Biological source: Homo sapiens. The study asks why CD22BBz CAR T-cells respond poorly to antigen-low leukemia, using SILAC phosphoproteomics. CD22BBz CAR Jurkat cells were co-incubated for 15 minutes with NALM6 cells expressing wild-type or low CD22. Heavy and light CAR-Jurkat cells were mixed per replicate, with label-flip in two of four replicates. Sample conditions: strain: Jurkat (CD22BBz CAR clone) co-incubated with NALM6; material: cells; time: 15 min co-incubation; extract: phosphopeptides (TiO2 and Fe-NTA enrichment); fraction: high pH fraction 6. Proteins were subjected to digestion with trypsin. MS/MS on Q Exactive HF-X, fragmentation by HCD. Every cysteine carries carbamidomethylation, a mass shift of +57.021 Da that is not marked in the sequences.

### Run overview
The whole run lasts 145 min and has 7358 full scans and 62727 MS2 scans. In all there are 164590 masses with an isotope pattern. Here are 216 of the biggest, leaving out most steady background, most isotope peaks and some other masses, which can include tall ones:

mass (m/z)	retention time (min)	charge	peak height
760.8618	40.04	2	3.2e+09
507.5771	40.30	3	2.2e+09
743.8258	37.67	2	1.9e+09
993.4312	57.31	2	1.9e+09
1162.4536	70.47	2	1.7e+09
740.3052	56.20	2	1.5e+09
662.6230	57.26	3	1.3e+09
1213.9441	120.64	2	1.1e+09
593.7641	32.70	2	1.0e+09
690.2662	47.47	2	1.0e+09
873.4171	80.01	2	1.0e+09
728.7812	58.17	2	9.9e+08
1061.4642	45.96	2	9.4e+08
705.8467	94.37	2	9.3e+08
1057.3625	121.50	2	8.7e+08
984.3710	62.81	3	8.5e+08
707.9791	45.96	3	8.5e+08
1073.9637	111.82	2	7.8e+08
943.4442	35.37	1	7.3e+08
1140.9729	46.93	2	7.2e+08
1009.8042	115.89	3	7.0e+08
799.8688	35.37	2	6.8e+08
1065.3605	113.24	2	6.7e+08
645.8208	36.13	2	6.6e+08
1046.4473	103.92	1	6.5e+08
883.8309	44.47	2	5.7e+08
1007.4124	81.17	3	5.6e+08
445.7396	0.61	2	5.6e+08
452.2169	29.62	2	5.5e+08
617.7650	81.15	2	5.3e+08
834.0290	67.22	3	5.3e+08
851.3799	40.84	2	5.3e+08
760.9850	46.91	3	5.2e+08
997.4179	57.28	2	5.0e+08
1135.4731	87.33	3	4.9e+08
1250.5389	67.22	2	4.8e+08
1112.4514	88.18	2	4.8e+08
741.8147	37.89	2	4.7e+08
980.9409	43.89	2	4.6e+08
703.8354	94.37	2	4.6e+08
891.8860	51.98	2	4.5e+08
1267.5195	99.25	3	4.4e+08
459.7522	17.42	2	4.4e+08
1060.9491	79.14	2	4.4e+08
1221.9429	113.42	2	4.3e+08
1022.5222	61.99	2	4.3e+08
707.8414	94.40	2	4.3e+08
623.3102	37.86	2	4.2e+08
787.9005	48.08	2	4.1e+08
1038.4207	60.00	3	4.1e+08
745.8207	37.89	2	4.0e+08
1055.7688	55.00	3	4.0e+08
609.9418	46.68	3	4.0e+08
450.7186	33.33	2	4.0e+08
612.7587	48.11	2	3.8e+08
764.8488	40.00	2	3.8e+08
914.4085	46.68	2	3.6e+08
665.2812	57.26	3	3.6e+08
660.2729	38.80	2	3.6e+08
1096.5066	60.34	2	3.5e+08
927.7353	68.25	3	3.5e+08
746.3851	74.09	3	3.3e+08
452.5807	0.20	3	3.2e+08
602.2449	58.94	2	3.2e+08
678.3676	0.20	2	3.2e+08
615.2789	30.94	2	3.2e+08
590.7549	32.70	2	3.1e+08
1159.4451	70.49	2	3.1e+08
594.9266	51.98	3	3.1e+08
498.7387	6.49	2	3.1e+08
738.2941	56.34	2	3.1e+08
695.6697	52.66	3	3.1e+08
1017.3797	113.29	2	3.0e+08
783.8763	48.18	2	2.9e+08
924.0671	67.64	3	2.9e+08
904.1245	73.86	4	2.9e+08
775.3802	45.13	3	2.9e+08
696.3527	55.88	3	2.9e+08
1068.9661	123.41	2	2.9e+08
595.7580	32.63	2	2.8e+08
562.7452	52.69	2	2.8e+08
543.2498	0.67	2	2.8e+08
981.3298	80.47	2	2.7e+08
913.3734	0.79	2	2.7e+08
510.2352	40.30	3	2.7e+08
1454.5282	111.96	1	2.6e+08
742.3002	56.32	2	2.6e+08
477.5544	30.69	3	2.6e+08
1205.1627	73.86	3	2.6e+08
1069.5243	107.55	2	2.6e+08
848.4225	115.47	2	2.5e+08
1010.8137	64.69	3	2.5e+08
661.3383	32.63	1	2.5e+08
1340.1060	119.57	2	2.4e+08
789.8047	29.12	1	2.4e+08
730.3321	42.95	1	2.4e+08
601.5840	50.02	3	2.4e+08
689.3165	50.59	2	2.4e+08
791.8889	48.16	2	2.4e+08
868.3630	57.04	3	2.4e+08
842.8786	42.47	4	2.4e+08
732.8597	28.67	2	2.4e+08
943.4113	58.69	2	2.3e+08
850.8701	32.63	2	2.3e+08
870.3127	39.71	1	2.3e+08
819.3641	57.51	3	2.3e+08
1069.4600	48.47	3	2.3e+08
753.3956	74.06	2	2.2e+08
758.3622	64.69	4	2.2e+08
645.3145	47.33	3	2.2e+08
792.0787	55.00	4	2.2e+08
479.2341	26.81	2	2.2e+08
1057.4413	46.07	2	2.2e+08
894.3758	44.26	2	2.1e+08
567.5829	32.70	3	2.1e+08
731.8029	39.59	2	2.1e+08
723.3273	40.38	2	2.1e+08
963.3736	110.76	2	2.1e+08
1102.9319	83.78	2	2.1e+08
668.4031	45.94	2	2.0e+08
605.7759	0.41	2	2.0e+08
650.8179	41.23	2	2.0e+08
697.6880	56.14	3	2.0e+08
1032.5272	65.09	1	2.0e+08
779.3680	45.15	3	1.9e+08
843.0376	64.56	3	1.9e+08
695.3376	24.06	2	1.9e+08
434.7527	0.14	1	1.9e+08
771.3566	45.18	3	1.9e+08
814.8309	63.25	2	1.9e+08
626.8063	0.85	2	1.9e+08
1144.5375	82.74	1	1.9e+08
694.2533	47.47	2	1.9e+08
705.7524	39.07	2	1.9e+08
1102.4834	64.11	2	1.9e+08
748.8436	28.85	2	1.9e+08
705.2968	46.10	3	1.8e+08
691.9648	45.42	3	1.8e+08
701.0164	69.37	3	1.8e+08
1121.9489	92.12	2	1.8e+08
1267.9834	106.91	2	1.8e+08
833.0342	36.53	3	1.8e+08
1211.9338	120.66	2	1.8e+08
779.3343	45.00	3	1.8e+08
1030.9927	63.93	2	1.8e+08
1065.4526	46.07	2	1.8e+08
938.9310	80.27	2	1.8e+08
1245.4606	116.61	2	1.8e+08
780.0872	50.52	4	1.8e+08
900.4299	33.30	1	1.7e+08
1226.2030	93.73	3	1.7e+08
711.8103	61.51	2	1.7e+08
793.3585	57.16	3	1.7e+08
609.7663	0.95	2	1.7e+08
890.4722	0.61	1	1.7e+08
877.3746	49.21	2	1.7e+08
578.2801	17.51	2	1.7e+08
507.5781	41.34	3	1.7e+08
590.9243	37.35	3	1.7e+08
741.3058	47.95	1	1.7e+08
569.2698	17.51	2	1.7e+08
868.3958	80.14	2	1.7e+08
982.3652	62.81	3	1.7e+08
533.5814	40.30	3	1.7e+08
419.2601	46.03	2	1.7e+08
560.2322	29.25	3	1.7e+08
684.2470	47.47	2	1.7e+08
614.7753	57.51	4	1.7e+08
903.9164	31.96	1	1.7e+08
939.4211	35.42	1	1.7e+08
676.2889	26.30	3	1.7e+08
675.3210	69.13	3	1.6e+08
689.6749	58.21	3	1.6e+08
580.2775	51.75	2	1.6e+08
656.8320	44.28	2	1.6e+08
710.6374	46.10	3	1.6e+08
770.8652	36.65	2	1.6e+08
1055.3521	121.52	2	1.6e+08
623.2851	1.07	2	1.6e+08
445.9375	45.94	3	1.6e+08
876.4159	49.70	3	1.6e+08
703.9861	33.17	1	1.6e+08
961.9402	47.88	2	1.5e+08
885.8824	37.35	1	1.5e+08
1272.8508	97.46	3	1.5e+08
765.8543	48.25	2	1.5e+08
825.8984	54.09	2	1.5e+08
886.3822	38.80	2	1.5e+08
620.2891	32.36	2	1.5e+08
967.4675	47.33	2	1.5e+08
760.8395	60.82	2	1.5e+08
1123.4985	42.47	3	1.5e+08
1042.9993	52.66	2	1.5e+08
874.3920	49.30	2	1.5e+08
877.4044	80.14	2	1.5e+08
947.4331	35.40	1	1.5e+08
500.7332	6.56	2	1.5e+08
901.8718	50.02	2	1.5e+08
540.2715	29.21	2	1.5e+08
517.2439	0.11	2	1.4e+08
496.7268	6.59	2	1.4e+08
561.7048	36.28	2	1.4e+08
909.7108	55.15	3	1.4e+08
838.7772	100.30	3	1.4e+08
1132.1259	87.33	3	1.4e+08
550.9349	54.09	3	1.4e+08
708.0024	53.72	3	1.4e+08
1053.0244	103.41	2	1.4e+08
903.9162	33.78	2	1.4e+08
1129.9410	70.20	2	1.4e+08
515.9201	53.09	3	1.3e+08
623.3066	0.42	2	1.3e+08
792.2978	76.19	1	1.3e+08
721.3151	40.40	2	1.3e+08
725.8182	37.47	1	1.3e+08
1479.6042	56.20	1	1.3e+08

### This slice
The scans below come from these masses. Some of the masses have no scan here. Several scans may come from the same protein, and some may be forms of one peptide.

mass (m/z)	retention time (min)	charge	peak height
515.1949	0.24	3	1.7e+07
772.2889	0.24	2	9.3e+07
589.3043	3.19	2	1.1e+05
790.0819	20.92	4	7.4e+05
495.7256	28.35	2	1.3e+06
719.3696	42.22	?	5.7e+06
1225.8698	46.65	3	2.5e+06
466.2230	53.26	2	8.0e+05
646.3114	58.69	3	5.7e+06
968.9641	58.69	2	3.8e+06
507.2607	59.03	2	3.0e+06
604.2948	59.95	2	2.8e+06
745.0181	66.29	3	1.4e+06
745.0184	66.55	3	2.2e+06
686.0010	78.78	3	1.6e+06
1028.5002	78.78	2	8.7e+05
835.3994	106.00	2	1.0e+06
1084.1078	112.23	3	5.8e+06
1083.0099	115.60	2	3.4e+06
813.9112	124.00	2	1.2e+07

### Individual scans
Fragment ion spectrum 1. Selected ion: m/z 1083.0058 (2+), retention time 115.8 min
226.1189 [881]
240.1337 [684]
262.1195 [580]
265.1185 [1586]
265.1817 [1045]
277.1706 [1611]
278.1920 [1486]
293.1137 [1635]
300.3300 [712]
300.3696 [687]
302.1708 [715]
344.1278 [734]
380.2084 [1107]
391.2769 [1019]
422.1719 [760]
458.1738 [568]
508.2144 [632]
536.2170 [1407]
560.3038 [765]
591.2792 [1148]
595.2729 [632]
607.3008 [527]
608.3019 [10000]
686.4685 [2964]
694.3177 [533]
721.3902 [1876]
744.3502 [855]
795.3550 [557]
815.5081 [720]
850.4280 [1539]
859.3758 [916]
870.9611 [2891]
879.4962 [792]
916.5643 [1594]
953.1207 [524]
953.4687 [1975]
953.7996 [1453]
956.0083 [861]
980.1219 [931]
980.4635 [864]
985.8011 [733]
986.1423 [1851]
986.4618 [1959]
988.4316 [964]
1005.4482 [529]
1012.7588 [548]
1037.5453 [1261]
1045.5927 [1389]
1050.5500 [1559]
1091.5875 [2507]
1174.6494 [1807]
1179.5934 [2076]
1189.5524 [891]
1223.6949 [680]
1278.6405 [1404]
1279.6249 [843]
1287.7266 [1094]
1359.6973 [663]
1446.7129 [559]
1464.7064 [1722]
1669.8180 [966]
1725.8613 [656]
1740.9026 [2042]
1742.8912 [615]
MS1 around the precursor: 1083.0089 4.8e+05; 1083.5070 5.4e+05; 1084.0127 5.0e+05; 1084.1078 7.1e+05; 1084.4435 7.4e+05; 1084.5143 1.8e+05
Fragment assignments: y2 +NK[Label:2H(4)] 265.1817, y3 +D 380.2084, y5 +PM 608.3019, y6 +L 721.3902, y7 +E 850.4280, y9 +SI 1050.5500, y10 +E 1179.5934, y11 +V 1278.6405, y13 +GE 1464.7064, y16 +GGF 1725.8613, b2 +EY 293.1137, y5-NH3 591.2792, y13-H2O 1446.7129, b3-H2O 422.1719, b5-H2O 536.2170, a2 265.1185, int. FGG 262.1195, int. PMD 344.1278, int. PMDN 458.1738
Putative IDs:
1. EYFGGFGEVESIELPMDNK[Label:2H(4)] [0.99]
Source protein: Heterogeneous nuclear ribonucleoprotein D0 (HNRNPD, Q14103)

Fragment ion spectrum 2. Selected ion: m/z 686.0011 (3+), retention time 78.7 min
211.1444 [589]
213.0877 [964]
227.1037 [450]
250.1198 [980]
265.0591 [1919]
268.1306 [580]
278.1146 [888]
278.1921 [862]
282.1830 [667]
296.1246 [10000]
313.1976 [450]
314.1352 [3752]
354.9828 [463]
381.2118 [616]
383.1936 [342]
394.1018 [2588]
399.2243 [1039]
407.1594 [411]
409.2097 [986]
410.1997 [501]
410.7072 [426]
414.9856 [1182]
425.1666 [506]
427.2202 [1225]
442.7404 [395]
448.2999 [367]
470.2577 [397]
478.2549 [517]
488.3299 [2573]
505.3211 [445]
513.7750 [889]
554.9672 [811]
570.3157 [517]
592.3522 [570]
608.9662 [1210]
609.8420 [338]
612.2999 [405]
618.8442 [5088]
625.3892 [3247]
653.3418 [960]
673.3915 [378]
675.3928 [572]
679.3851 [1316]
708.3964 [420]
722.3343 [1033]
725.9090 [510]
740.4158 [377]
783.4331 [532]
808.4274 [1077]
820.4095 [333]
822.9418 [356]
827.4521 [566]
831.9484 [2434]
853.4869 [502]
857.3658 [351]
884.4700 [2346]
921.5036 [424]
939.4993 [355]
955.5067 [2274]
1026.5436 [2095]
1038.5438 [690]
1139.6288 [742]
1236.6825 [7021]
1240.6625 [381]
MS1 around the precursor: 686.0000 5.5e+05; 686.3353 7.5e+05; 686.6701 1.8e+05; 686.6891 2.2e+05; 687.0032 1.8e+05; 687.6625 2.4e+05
Fragment assignments: y2 +PR[Label:13C(6)] 278.1921, y4 +PL 488.3299, y5 +H 625.3892, y5++ 313.1976, y6 +D 740.4158, y7 +S 827.4521, y8 +G 884.4700, y8++ 442.7404, y9 +A 955.5067, y9++ 478.2549, y10 +A 1026.5436, y10++ 513.7750, y11 +L 1139.6288, y11++ 570.3157, y12 +P 1236.6825, y12++ 618.8442, y13++ +L 675.3928, y14++ +T 725.9090, y16++ +PD 831.9484, y16+++ 554.9672, b2 +S[Phospho]P 265.0591, b3 +E 394.1018, y12-H2O++ 609.8420, y16-H2O++ 822.9418, b3-H3PO4 296.1246, b7-H3PO4 722.3343, precursor-H3PO4+++ 653.3418, int. LP 211.1444, int. PD 213.0877, int. PE 227.1037, int. PLA 282.1830, int. PDT 314.1352, int. PDTL 427.2202
Putative IDs:
1. S[Phospho]PEPDTLPLAAGSDHPLPR[Label:13C(6)] [0.99]
Source protein: F-box/LRR-repeat protein 19 (FBXL19, Q6PCT2)

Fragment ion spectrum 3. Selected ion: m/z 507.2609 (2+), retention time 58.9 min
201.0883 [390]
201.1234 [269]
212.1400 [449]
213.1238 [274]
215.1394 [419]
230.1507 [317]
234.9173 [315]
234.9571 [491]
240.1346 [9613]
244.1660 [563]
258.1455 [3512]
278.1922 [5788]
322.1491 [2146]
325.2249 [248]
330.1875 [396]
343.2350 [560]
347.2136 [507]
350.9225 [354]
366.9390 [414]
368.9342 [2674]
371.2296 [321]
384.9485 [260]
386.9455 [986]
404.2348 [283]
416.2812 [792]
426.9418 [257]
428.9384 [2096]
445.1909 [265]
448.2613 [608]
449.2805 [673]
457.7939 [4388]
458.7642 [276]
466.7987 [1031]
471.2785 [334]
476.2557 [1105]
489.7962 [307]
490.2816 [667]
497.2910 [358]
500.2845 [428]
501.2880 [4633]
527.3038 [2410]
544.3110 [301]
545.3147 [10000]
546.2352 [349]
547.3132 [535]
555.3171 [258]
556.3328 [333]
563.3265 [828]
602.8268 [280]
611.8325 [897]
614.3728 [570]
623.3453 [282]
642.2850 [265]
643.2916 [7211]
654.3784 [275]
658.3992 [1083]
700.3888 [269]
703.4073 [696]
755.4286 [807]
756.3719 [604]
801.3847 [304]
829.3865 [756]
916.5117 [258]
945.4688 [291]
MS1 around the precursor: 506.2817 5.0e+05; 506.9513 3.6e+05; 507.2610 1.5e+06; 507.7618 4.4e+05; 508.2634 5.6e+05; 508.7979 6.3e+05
Fragment assignments: y2 +PR[Label:13C(6)] 278.1922, y3 +S[Phospho] 445.1909, y4 +T 546.2352, y5 +P 643.2916, y5++ 322.1491, y6 +L 756.3719, b3 +GSL 258.1455, b4 +L 371.2296, y3-H3PO4 347.2136, y4-H3PO4 448.2613, y5-H3PO4 545.3147, y6-H3PO4 658.3992, b3-H2O 240.1346, a3 230.1507, a4 343.2350, int. SL 201.1234
Putative IDs:
1. GSLLPTS[Phospho]PR[Label:13C(6)] [0.99]
Source protein: Isoform 2 of Bromodomain-containing protein 8 (BRD8, Q9H0E9-2) (or a close relative)

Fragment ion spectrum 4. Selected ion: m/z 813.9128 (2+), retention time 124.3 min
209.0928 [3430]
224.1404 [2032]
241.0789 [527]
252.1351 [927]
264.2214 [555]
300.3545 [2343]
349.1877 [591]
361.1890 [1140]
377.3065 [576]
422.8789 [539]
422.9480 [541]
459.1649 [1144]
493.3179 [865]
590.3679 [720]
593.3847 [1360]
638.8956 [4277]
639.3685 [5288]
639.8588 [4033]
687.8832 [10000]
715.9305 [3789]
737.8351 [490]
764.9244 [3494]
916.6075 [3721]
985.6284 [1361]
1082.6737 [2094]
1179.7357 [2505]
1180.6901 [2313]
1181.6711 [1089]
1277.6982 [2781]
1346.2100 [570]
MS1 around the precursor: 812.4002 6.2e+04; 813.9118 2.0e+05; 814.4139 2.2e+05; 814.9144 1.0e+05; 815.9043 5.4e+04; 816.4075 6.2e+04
Fragment assignments: y2 +LK[Label:2H(4)] 264.2214, y3 +L 377.3065, y5 +SE 593.3847, y8 +PLL 916.6075, y11 +PPS[Phospho] 1277.6982, y11++ 639.3685, y12++ +P 687.8832, y9-H3PO4 985.6284, y9-H3PO4++ 493.3179, y10-H3PO4 1082.6737, y11-H3PO4 1179.7357, y11-H3PO4++ 590.3679, y12-H3PO4++ 638.8956, b3-H3PO4 252.1351, b4-H3PO4 349.1877, precursor-H3PO4++ 764.9244, int. PPPS[Phospho] 459.1649
Putative IDs:
1. AT[Phospho]PPPS[Phospho]PLLSELLK[Label:2H(4)] [0.99]
Source protein: Isoform 2 of Bromodomain-containing protein 8 (BRD8, Q9H0E9-2) (or a close relative)

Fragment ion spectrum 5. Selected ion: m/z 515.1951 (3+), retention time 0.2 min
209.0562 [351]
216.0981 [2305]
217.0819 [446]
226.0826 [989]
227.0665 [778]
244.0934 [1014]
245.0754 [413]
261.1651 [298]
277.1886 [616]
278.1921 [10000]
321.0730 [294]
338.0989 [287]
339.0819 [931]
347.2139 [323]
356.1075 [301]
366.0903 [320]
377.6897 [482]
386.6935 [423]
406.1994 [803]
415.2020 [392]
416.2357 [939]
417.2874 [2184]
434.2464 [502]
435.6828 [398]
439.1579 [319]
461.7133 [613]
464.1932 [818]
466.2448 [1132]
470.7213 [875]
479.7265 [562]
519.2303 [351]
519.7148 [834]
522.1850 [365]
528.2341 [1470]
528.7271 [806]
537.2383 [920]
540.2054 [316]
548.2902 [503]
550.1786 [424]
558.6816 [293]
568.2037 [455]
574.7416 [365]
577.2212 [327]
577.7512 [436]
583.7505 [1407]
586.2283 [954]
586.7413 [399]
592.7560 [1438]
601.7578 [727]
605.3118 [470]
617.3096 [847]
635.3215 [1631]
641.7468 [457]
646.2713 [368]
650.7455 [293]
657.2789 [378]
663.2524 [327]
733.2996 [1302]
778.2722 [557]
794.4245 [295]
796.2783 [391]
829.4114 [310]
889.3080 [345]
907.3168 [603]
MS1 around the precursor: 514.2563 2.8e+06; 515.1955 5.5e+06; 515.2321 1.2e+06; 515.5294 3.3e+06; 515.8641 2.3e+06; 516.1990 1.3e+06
Fragment assignments: y2 +PR[Label:13C(6)] 278.1921, y5 +NSS[Phospho] 646.2713, y6 +S 733.2996, y7++ +H 435.6828, y8++ +G 464.1932, y10++ +DE 586.2283, y11++ +E 650.7455, b2 +NE 244.0934, y2-NH3 261.1651, y3-H3PO4 347.2139, y4-H3PO4 434.2464, y5-H3PO4 548.2902, y6-H3PO4 635.3215, y7-H3PO4++ 386.6935, y8-H3PO4++ 415.2020, y9-H3PO4++ 479.7265, y9-H2O++ 519.7148, y10-H3PO4++ 537.2383, y10-H2O++ 577.2212, y11-H3PO4++ 601.7578, y11-H2O++ 641.7468, b2-H2O 226.0826, b2-NH3 227.0665, b3-NH3 356.1075, a2 216.0981, int. ED-CO 217.0819, int. ED 245.0754, int. DEGH 439.1579
Putative IDs:
1. NEEDEGHSNSS[Phospho]PR[Label:13C(6)] [0.85]
Source protein: Heterogeneous nuclear ribonucleoprotein D0 (HNRNPD, Q14103)

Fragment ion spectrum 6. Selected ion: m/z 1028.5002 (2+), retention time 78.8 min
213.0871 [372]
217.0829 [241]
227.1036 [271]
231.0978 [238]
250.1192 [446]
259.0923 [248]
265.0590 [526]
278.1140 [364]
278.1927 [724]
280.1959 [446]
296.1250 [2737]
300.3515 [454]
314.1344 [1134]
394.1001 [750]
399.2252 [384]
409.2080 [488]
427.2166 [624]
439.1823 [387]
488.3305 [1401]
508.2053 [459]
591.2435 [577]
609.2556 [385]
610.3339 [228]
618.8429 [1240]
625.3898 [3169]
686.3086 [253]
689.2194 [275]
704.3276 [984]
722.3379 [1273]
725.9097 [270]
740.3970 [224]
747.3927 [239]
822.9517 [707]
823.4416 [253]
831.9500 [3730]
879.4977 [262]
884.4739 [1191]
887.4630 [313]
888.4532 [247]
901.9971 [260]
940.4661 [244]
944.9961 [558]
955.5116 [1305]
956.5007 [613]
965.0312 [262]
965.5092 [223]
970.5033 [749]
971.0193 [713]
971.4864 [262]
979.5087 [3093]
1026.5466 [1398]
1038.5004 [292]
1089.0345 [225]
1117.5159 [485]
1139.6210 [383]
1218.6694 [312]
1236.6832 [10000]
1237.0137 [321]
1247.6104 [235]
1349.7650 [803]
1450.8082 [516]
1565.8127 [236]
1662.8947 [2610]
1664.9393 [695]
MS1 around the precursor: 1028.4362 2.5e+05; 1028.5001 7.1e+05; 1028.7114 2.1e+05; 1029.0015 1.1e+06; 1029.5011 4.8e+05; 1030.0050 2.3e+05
The same neutral mass as scan 2, in a different charge state and at about the same time. The peaks in common include scan 2's y8, y9, y10, y11, y12, y12++, y14++ and y16++.
Fragment assignments: y2 +PR[Label:13C(6)] 278.1927, y4 +PL 488.3305, y5 +H 625.3898, y8 +GSD 884.4739, y9 +A 955.5116, y10 +A 1026.5466, y11 +L 1139.6210, y12 +P 1236.6832, y12++ 618.8429, y13 +L 1349.7650, y14 +T 1450.8082, y14++ 725.9097, y16 +PD 1662.8947, y16++ 831.9500, y18++ +PE 944.9961, b2 +S[Phospho]P 265.0590, b3 +E 394.1001, y12-H2O 1218.6694, y12-NH3++ 610.3339, y16-H2O++ 822.9517, y16-NH3++ 823.4416, y17-H2O++ 887.4630, b3-H3PO4 296.1250, b5-H3PO4 508.2053, b6-H3PO4 609.2556, b6-H2O 689.2194, b7-H3PO4 722.3379, precursor-H3PO4++ 979.5087, int. PD 213.0871, int. DT 217.0829, int. PE 227.1036, int. PDT 314.1344, int. PDTL 427.2166, int. PEPD 439.1823
Putative IDs:
1. S[Phospho]PEPDTLPLAAGSDHPLPR[Label:13C(6)] [0.99]
Source protein: F-box/LRR-repeat protein 19 (FBXL19, Q6PCT2)

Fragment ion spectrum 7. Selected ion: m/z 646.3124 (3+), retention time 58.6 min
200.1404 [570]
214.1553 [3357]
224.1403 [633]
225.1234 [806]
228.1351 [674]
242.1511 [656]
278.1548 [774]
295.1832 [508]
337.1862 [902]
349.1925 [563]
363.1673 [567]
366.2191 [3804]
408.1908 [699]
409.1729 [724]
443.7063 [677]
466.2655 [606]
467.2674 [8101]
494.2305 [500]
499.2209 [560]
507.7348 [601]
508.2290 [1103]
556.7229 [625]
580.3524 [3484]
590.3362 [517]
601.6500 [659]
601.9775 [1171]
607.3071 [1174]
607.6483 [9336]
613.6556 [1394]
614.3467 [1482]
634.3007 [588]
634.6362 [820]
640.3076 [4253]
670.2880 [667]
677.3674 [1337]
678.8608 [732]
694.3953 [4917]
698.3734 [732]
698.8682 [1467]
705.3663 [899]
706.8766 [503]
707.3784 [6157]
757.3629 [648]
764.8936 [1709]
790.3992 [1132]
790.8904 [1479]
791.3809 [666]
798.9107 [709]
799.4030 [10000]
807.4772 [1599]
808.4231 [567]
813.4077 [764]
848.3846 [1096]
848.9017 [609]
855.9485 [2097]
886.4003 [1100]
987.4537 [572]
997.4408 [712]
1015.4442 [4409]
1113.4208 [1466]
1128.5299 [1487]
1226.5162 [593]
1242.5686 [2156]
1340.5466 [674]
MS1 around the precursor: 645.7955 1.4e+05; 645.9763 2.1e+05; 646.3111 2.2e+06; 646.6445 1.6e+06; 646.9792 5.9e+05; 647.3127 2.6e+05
Fragment assignments: y2 +NR[Label:13C(6)] 295.1832, y3 +A 366.2191, y4 +T 467.2674, y5 +L 580.3524, y6 +N 694.3953, y7 +L 807.4772, y10++ +R[Label:13C(6)]EE 614.3467, y11++ +E 678.8608, y12++ +G 707.3784, y13++ +D 764.8936, y14++ +S[Phospho] 848.3846, b2 +QI 242.1511, y2-NH3 278.1548, y3-NH3 349.1925, y6-NH3 677.3674, y12-H2O++ 698.3734, y12-NH3++ 698.8682, y14-H3PO4++ 799.4030, y15-H3PO4++ 855.9485, b2-H2O 224.1403, b2-NH3 225.1234, b9-NH3 1113.4208, b9-H2O++ 556.7229, b10-NH3 1226.5162, b11-NH3 1340.5466, b11-H2O++ 670.2880, a2 214.1553, precursor-H3PO4+++ 613.6556, precursor-H2O+++ 640.3076, int. LN-CO 200.1404, int. LN 228.1351
Putative IDs:
1. QIS[Phospho]DGER[Label:13C(6)]EELNLTANR[Label:13C(6)] [0.99]
Source protein: BAG family molecular chaperone regulator 2 (BAG2, O95816)

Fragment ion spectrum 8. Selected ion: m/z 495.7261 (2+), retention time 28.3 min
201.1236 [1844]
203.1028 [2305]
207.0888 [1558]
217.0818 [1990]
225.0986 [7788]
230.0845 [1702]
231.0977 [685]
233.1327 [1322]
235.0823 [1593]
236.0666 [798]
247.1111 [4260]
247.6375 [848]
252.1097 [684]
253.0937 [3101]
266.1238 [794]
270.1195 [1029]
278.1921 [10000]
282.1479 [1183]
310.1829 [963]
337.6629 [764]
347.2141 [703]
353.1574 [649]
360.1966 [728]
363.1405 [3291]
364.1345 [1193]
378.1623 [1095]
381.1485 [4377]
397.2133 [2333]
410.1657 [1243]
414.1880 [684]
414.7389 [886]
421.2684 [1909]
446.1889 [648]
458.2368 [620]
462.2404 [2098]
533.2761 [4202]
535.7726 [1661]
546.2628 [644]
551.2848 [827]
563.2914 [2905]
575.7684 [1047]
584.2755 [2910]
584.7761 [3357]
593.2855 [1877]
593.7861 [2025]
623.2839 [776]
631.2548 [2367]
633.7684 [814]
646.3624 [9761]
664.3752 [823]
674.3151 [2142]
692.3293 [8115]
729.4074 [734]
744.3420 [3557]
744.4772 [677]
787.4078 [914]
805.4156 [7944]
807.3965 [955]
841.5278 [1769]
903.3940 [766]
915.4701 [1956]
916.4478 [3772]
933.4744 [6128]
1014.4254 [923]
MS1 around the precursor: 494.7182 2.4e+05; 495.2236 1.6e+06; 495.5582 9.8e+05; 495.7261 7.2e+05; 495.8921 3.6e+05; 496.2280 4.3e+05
Fragment assignments: y2 +PR[Label:13C(6)] 278.1921, y5 +ADS[Phospho] 631.2548, y6 +L 744.3420, y7++ +M[Oxidation] 446.1889, b2 +VM[Oxidation] 247.1111, b3 +L 360.1966, b5 +AD 546.2628, y3-H3PO4 347.2141, y4-H3PO4 462.2404, y5-H3PO4 533.2761, y6-H3PO4 646.3624
Putative IDs:
1. VM[Oxidation]LADS[Phospho]PR[Label:13C(6)] [0.99]
Source protein: RNA-binding protein 45 (RBM45, Q8IUH3)

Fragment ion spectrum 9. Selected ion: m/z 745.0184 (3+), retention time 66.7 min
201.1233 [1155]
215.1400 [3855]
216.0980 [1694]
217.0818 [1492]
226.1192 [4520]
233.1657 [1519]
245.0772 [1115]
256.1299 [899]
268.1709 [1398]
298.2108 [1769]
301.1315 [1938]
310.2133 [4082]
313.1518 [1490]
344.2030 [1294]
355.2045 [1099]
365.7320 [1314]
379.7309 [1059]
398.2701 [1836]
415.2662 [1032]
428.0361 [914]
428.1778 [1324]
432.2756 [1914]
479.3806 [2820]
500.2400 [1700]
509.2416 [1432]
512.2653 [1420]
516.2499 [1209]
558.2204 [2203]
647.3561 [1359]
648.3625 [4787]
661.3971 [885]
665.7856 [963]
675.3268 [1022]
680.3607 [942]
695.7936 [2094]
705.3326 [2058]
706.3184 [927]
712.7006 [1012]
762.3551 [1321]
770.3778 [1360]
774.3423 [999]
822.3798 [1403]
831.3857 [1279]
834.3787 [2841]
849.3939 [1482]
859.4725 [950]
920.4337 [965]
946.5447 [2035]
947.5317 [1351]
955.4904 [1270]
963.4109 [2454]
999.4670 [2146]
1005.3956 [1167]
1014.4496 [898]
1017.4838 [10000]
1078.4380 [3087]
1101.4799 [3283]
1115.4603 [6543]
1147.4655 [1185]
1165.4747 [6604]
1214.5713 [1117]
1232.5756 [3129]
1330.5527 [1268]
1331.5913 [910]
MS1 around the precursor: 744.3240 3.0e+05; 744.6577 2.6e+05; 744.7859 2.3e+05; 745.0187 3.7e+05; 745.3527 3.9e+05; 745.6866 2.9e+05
Fragment assignments: y2 +SR[Label:13C(6)] 268.1709, y3 +S 355.2045, y10 1115.4603, y12 +SQ 1330.5527, y12++ 665.7856, b2 +LT 215.1400, y6-H3PO4 675.3268, y7-H3PO4 762.3551, y8-H3PO4 849.3939, y9-H3PO4 920.4337, y10-H3PO4 1017.4838, y10-H3PO4++ 509.2416, y12-H3PO4 1232.5756, b3-H2O 310.2133, int. PAS 256.1299, int. SQP 313.1518
Putative IDs:
1. LTIFGNSAVSQPASSS[Phospho]NHSSR[Label:13C(6)] [0.75]
2. LTIFGNSAVSQPASSSNHS[Phospho]SR[Label:13C(6)] [0.05]
3. LTIFGNSAVSQPASS[Phospho]SNHSSR[Label:13C(6)] [0.05]
Localization is not certain.
Source protein: E3 ubiquitin-protein ligase NEDD4 (NEDD4, P46934)

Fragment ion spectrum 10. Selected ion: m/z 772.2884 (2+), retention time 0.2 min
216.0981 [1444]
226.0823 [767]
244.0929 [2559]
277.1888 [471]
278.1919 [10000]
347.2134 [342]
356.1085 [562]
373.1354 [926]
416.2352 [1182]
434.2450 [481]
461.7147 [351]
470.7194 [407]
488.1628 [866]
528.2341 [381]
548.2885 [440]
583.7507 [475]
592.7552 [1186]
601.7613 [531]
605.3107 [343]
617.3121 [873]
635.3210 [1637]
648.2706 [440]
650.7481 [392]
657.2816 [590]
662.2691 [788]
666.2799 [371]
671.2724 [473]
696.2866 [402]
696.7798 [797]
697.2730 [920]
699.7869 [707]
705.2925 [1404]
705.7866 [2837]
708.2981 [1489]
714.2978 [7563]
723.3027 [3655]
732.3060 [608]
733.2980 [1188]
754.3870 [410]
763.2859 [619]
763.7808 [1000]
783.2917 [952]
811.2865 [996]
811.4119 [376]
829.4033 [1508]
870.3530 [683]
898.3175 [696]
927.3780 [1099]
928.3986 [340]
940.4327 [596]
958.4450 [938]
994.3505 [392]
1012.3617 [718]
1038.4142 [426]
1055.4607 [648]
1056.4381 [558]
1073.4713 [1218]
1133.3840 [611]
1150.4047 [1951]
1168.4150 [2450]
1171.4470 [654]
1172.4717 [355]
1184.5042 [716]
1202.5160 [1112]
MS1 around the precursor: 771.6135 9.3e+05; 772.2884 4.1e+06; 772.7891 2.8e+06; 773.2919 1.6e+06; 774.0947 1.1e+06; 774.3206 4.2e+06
Same neutral mass as scan 5, at another charge and at about the same time. Shared peaks include scan 5's b2, y2, y6 and y11++.
Fragment assignments: y2 +PR[Label:13C(6)] 278.1919, y6 733.2980, y7 +H 870.3530, y8 +G 927.3780, y10 +DE 1171.4470, y11++ +E 650.7481, b2 +NE 244.0929, b3 +E 373.1354, b4 +D 488.1628, b7 +EGH 811.2865, b8 +S 898.3175, b9 +N 1012.3617, y3-H3PO4 347.2134, y4-H3PO4 434.2450, y5-H3PO4 548.2885, y6-H3PO4 635.3210, y8-H3PO4 829.4033, y9-H3PO4 958.4450, y9-H2O 1038.4142, y10-H3PO4 1073.4713, y11-H3PO4 1202.5160, y11-H3PO4++ 601.7613, y12-H3PO4++ 666.2799, b2-H2O 226.0823, b3-NH3 356.1085, b9-H2O 994.3505, b11-H3PO4 1168.4150, a2 216.0981, a7 783.2917, precursor-H3PO4++ 723.3027, precursor-H2O++ 763.2859, precursor-NH3++ 763.7808
Putative IDs:
1. NEEDEGHSNSS[Phospho]PR[Label:13C(6)] [0.90]
Source protein: Heterogeneous nuclear ribonucleoprotein D0 (HNRNPD, Q14103)

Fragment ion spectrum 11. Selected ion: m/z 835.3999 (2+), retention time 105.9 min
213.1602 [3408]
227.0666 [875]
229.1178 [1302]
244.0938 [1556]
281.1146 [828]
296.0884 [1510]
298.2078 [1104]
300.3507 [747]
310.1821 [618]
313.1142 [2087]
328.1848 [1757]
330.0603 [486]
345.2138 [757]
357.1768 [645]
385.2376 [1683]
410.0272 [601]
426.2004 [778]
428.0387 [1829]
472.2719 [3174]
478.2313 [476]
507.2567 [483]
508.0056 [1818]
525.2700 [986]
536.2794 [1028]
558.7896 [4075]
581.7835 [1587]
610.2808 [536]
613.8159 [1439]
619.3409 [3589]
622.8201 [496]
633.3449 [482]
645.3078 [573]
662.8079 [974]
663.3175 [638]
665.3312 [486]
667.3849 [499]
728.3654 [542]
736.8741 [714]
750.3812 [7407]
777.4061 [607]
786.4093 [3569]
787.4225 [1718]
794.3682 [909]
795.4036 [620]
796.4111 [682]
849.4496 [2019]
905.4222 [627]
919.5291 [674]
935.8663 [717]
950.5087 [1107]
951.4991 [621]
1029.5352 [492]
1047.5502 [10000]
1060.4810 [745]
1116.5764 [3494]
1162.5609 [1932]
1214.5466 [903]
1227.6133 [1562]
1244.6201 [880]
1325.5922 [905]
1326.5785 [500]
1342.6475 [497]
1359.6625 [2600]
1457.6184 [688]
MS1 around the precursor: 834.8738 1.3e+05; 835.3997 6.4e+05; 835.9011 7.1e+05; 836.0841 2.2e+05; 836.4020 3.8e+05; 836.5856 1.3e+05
Fragment assignments: y2 +FK[Label:2H(4)] 298.2078, y3 +S 385.2376, y4 +S 472.2719, y5 +F 619.3409, y6 +M 750.3812, y7 +V 849.4496, y9 +PT 1047.5502, y10 +S[Phospho] 1214.5466, b2 +VL 213.1602, b3 +D 328.1848, y9-H2O 1029.5352, y10-H3PO4 1116.5764, y10-H3PO4++ 558.7896, y11-H3PO4 1244.6201, y11-NH3 1325.5922, y11-H3PO4++ 622.8201, y11-H2O++ 662.8079, y12-H3PO4 1359.6625, y13-H3PO4++ 736.8741, b5-H3PO4 525.2700, precursor-H3PO4++ 786.4093, int. LD 229.1178, int. DQ 244.0938, int. LDQ 357.1768, int. PTVMFS 663.3175
Putative IDs:
1. VLDQS[Phospho]PTVMFSSFK[Label:2H(4)] [0.99]
Source protein: Protein PRR14L (PRR14L, Q5THK1)

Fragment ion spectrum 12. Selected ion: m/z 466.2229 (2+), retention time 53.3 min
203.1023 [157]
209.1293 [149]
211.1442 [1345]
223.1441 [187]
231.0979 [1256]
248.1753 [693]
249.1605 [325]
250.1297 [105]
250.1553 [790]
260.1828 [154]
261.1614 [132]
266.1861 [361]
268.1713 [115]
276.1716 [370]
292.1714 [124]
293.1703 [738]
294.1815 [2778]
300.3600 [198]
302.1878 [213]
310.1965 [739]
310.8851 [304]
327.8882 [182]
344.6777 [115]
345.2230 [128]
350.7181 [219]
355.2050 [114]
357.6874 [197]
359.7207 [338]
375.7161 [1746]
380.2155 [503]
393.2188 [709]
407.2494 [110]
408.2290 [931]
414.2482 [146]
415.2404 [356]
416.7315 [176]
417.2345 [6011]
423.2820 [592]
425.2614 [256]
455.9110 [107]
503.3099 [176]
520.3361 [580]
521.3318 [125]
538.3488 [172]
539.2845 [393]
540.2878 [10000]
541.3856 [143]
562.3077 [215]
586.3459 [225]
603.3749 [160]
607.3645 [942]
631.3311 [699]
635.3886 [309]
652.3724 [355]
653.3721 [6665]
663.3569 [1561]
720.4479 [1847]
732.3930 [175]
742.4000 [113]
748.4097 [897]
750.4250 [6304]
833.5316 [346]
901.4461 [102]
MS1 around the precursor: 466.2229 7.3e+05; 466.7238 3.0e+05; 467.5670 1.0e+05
Fragment assignments: y2 +PD 231.0979, y3 +R[Label:13C(6)] 393.2188, y4 +F 540.2878, y5 +I 653.3721, y6 +P 750.4250, y6++ 375.7161, b3-H3PO4 294.1815, b5-H3PO4 603.3749, b5-H3PO4++ 302.1878, b6-H3PO4++ 350.7181, precursor-H3PO4++ 417.2345, int. PI 211.1442, int. R[Label:13C(6)]P 260.1828, int. IF 261.1614, int. FR[Label:13C(6)] 310.1965, int. FR[Label:13C(6)]P 407.2494, int. IFR[Label:13C(6)] 423.2820, int. PIFR[Label:13C(6)] 520.3361
Putative IDs:
1. T[Phospho]PIFR[Label:13C(6)]PD [0.99]
Source protein: Cysteine-rich hydrophobic domain-containing protein 2 (CHIC2, Q9UKJ5)

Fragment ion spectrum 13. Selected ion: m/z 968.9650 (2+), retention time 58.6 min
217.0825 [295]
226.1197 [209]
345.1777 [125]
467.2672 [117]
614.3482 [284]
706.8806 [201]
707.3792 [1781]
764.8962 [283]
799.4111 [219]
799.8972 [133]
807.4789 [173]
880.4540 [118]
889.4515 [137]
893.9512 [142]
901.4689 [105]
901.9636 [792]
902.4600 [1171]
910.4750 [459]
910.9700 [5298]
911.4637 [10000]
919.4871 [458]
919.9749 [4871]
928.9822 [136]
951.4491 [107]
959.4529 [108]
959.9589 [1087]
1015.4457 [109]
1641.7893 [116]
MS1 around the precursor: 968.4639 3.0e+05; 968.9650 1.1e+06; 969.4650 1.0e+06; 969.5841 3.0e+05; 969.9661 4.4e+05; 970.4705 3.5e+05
The same neutral mass as scan 7, at another charge and at about the same time. The peaks in common include scan 7's y4, y7, y10++, y12++ and y13++.
Fragment assignments: y4 467.2672, y7 +LNL 807.4789, y10++ +R[Label:13C(6)]EE 614.3482, y12++ +GE 707.3792, y13++ +D 764.8962, y8-NH3 919.4871, y14-H3PO4++ 799.4111, precursor-H3PO4++ 919.9749, precursor-H2O++ 959.9589
Putative IDs:
1. QIS[Phospho]DGER[Label:13C(6)]EELNLTANR[Label:13C(6)] [0.90]
Source protein: BAG family molecular chaperone regulator 2 (BAG2, O95816)

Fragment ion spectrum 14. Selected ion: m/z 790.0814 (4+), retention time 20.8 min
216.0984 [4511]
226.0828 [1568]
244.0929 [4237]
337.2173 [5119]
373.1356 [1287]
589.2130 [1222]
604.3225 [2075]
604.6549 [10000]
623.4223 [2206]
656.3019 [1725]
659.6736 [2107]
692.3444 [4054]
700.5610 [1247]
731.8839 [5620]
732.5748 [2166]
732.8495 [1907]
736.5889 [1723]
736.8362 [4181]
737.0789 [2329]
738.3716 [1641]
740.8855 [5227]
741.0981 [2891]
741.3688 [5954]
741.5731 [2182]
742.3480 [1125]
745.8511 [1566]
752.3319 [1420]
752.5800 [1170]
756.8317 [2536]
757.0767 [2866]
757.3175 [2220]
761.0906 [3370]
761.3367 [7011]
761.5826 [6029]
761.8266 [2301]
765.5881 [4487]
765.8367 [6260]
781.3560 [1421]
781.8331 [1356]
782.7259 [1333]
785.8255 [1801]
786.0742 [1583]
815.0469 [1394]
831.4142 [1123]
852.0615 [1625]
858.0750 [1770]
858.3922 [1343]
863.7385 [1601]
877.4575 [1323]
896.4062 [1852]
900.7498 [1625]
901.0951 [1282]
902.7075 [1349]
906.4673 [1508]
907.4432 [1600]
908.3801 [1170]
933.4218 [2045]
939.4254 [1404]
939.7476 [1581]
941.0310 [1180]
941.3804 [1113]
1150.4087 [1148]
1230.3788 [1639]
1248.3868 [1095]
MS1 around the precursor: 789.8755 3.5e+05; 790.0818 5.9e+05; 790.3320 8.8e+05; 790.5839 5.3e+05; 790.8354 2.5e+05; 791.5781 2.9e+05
Fragment assignments: y2 +WK[Label:2H(4)] 337.2173, y15+++ 604.6549, b2 +NE 244.0929, b3 +E 373.1356, b24+++ 941.0310, b2-H2O 226.0828, b11-H3PO4 1248.3868, a2 216.0984, precursor-H3PO4++++ 765.5881, precursor-NH3++++ 785.8255, precursor-H3PO4++++ M+1 765.8367, precursor-NH3++++ M+1 786.0742
Putative IDs:
1. NEEDEGHS[Phospho]NSS[Phospho]PR[Label:13C(6)]HSEAATAQR[Label:13C(6)]EEWK[Label:2H(4)] [0.15]
2. NEEDEGHSNS[Phospho]S[Phospho]PR[Label:13C(6)]HSEAATAQR[Label:13C(6)]EEWK[Label:2H(4)] [0.15]
Localization is not certain.
Source protein: Heterogeneous nuclear ribonucleoprotein D0 (HNRNPD, Q14103), if the peptide is right

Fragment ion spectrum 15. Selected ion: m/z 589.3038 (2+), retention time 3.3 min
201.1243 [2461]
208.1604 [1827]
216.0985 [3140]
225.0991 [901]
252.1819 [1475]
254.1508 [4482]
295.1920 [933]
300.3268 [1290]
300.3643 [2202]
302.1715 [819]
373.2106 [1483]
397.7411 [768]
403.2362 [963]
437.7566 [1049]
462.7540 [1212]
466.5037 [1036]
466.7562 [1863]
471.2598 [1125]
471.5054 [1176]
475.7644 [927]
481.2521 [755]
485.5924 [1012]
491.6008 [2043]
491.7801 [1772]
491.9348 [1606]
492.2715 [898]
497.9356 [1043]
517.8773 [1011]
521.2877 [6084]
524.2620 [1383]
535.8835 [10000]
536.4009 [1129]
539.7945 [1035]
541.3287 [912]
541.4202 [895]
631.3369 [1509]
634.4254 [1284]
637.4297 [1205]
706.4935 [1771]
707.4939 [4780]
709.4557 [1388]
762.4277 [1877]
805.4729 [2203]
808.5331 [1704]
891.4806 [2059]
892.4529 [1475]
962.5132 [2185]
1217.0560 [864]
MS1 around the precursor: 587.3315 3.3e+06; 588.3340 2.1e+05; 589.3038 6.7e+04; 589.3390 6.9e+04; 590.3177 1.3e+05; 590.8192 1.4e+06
Fragment assignments: y2 +GK[Label:2H(4)] 208.1604, y3 +S 295.1920, y5 +PE 521.2877, y7 +LQ 762.4277, y8 +E 891.4806, y9 +A 962.5132, b2 +NT 216.0985, y6-H2O 631.3369, y7-NH3++ 373.2106
Putative IDs:
1. NTAELQPESGK[Label:2H(4)] [0.99]
Source protein: Protein phosphatase 1G (PPM1G, O15355)

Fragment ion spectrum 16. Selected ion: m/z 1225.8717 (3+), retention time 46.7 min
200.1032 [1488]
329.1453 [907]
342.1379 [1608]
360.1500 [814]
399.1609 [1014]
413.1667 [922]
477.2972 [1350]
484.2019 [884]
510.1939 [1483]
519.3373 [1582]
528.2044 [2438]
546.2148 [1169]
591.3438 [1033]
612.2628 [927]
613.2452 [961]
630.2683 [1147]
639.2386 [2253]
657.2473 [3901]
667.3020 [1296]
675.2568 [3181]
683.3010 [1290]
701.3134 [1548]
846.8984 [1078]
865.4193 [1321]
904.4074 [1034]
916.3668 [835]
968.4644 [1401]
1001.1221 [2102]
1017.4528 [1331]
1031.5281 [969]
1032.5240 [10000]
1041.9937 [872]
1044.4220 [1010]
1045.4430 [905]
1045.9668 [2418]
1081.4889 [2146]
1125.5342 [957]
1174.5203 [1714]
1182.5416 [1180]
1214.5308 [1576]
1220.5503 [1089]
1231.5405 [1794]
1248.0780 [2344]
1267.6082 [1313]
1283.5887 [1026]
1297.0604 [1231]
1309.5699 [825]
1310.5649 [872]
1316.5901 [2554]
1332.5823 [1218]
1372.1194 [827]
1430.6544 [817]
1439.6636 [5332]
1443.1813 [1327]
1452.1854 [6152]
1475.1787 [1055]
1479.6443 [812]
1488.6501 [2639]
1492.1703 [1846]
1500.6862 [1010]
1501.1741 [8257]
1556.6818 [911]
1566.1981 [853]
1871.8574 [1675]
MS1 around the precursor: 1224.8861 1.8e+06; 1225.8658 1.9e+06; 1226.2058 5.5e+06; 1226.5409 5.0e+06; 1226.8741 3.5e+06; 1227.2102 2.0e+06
Fragment assignments: y5 477.2972, y6 +N 591.3438, y10 1032.5240, y15++ 846.8984, y16++ +D 904.4074, y18++ +PE 1017.4528, y19++ +G 1045.9668, y20++ +A 1081.4889, y22++ +GE 1174.5203, y23++ +N 1231.5405, y25++ +GL 1316.5901, y29++ 1501.1741, b5 360.1500, b7 +GE 546.2148, b8 +E 675.2568, b11 +PGS 916.3668, b12 +Q 1044.4220, b14 +GL 1214.5308, y18-H3PO4++ 968.4644, y22-H3PO4++ 1125.5342, y23-H3PO4++ 1182.5416, y25-H3PO4++ 1267.6082, y26-NH3++ 1372.1194, y29-H3PO4++ 1452.1854, y29-H2O++ 1492.1703, y30-H2O++ 1556.6818, b5-H2O 342.1379, b6-H2O 399.1609, b7-H2O 528.2044, b8-H2O 657.2473, b15-H2O 1310.5649, int. GEEP 413.1667
Putative IDs:
1. SGGGTGEEPGSQGLNGEAGPEDSTR[Label:13C(6)]ET[Phospho]PSQENGPTAK[Label:2H(4)] [0.50]
2. SGGGTGEEPGSQGLNGEAGPEDS[Phospho]TR[Label:13C(6)]ETPSQENGPTAK[Label:2H(4)] [0.25]
3. SGGGTGEEPGSQGLNGEAGPEDST[Phospho]R[Label:13C(6)]ETPSQENGPTAK[Label:2H(4)] [0.10]
Localization is not certain.
Source protein: Protein phosphatase 1G (PPM1G, O15355)

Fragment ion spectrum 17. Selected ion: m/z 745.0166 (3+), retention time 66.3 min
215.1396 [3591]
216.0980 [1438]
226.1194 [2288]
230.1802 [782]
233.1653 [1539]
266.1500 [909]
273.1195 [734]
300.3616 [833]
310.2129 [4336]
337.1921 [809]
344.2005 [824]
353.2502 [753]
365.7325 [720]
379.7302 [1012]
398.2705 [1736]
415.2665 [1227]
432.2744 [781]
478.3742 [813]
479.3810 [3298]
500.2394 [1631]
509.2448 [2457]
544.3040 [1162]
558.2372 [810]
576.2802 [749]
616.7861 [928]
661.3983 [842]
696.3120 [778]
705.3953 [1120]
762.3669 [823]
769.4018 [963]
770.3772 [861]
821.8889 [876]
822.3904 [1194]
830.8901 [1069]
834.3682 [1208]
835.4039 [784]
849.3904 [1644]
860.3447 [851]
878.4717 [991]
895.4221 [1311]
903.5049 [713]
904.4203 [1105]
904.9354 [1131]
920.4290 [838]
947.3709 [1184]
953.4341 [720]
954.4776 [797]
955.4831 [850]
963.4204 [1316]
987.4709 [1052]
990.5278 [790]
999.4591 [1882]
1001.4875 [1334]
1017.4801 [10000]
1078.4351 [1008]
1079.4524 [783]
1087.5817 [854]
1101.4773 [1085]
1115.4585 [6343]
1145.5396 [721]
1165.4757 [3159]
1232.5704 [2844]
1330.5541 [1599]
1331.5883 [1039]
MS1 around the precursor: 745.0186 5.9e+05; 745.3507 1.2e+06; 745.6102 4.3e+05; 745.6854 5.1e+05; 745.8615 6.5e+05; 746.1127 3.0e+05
Fragment assignments: y7 860.3447, y8 +S 947.3709, y10 +PA 1115.4585, y10++ 558.2372, y12 +SQ 1330.5541, b2 +LT 215.1396, b9 903.5049, b10 +S 990.5278, y3-H3PO4 337.1921, y7-H3PO4 762.3669, y8-H3PO4 849.3904, y9-H3PO4 920.4290, y10-H3PO4 1017.4801, y10-H3PO4++ 509.2448, y11-H3PO4 1145.5396, y12-H3PO4 1232.5704, y12-H3PO4++ 616.7861, y17-H3PO4++ 830.8901, y18-H3PO4++ 904.4203, b3-H2O 310.2129, int. SQ 216.0980, int. QP 226.1194, int. NSA 273.1195
Putative IDs:
1. LTIFGNSAVSQPASSSNHS[Phospho]SR[Label:13C(6)] [0.50]
2. LTIFGNSAVSQPASSSNHSS[Phospho]R[Label:13C(6)] [0.35]
3. LTIFGNSAVSQPASSS[Phospho]NHSSR[Label:13C(6)] [0.10]
Localization is not certain.
Source protein: E3 ubiquitin-protein ligase NEDD4 (NEDD4, P46934)

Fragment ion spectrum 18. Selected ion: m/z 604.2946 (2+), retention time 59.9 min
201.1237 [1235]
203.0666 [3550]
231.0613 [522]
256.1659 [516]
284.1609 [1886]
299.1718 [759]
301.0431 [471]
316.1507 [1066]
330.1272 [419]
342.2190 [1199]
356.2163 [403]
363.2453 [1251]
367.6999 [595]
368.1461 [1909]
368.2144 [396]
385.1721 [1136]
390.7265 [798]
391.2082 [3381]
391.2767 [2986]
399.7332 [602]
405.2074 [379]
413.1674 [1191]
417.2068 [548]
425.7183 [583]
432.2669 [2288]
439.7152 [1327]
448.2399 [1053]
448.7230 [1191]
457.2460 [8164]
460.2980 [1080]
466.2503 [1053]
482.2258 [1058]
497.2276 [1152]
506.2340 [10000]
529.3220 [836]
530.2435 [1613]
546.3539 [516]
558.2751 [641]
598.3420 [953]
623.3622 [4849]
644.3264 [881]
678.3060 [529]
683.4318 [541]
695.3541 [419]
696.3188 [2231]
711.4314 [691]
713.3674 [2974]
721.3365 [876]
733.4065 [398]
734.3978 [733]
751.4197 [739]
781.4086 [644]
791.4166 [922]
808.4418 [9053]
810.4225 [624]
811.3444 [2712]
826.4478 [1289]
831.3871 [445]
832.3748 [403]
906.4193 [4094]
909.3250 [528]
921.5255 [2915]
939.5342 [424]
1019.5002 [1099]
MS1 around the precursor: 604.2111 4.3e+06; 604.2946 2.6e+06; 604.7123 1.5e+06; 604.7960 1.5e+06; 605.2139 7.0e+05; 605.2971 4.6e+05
Fragment assignments: y3 +PLR[Label:13C(6)] 391.2767, y4 +S[Phospho] 558.2751, y5 +Y 721.3365, y7 +GQ 906.4193, y8 +L 1019.5002, y4-H3PO4 460.2980, y5-H3PO4 623.3622, y6-H3PO4 751.4197, y6-H2O 831.3871, y6-NH3 832.3748, y7-H3PO4 808.4418, y8-H3PO4 921.5255, b3-H2O 284.1609, int. LGQ 299.1718
Putative IDs:
1. STLGQYS[Phospho]PLR[Label:13C(6)] [0.99]
Source protein: Cilia- and flagella-associated protein 97 (CFAP97, Q9P2B7)

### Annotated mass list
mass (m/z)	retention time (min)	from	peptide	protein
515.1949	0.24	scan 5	NEEDEGHSNSS[Phospho]PR[Label:13C(6)]	HNRNPD
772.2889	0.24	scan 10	NEEDEGHSNSS[Phospho]PR[Label:13C(6)]	HNRNPD
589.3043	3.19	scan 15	NTAELQPESGK[Label:2H(4)]	PPM1G
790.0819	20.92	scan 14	NEEDEGHS[Phospho]NSS[Phospho]PR[Label:13C(6)]HSEAATAQR[Label:13C(6)]EEWK[Label:2H(4)] (only a guess)	HNRNPD, if the peptide is right
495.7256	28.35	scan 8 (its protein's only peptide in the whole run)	VM[Oxidation]LADS[Phospho]PR[Label:13C(6)]	RBM45 (rests on one peptide)
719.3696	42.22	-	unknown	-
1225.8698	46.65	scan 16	SGGGTGEEPGSQGLNGEAGPEDSTR[Label:13C(6)]ET[Phospho]PSQENGPTAK[Label:2H(4)] (site uncertain)	PPM1G
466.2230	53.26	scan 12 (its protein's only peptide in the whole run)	T[Phospho]PIFR[Label:13C(6)]PD	CHIC2 (rests on one peptide)
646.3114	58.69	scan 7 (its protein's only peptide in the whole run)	QIS[Phospho]DGER[Label:13C(6)]EELNLTANR[Label:13C(6)]	BAG2 (rests on one peptide)
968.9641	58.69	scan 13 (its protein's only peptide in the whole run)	QIS[Phospho]DGER[Label:13C(6)]EELNLTANR[Label:13C(6)]	BAG2 (rests on one peptide)
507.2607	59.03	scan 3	GSLLPTS[Phospho]PR[Label:13C(6)]	BRD8 (or a close relative)
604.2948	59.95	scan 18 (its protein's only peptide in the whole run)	STLGQYS[Phospho]PLR[Label:13C(6)]	CFAP97 (rests on one peptide)
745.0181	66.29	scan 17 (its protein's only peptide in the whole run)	LTIFGNSAVSQPASSSNHS[Phospho]SR[Label:13C(6)] (site uncertain)	NEDD4 (rests on one peptide)
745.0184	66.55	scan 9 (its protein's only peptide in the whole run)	LTIFGNSAVSQPASSS[Phospho]NHSSR[Label:13C(6)] (site uncertain)	NEDD4 (rests on one peptide)
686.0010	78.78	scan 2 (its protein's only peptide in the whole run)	S[Phospho]PEPDTLPLAAGSDHPLPR[Label:13C(6)]	FBXL19 (rests on one peptide)
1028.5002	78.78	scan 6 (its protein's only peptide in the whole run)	S[Phospho]PEPDTLPLAAGSDHPLPR[Label:13C(6)]	FBXL19 (rests on one peptide)
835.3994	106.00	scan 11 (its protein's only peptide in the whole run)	VLDQS[Phospho]PTVMFSSFK[Label:2H(4)]	PRR14L (rests on one peptide)
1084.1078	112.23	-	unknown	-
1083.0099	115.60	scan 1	EYFGGFGEVESIELPMDNK[Label:2H(4)]	HNRNPD
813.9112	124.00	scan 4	AT[Phospho]PPPS[Phospho]PLLSELLK[Label:2H(4)]	BRD8 (or a close relative)

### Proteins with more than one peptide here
- Scans 1, 5 and 10: 2 peptides of Heterogeneous nuclear ribonucleoprotein D0 (HNRNPD, Q14103). These scans cover residues 73-85 and 200-218 of its 355 residues. Scan 14 may belong here too.
- Scans 3 and 4: 2 peptides of Isoform 2 of Bromodomain-containing protein 8 (BRD8, Q9H0E9-2). These scans cover residues 263-276 and 278-286 of its 951 residues. Each could also come from a close relative.
- Scans 15 and 16: 2 peptides of Protein phosphatase 1G (PPM1G, O15355). These scans cover residues 173-209 and 509-519 of its 546 residues.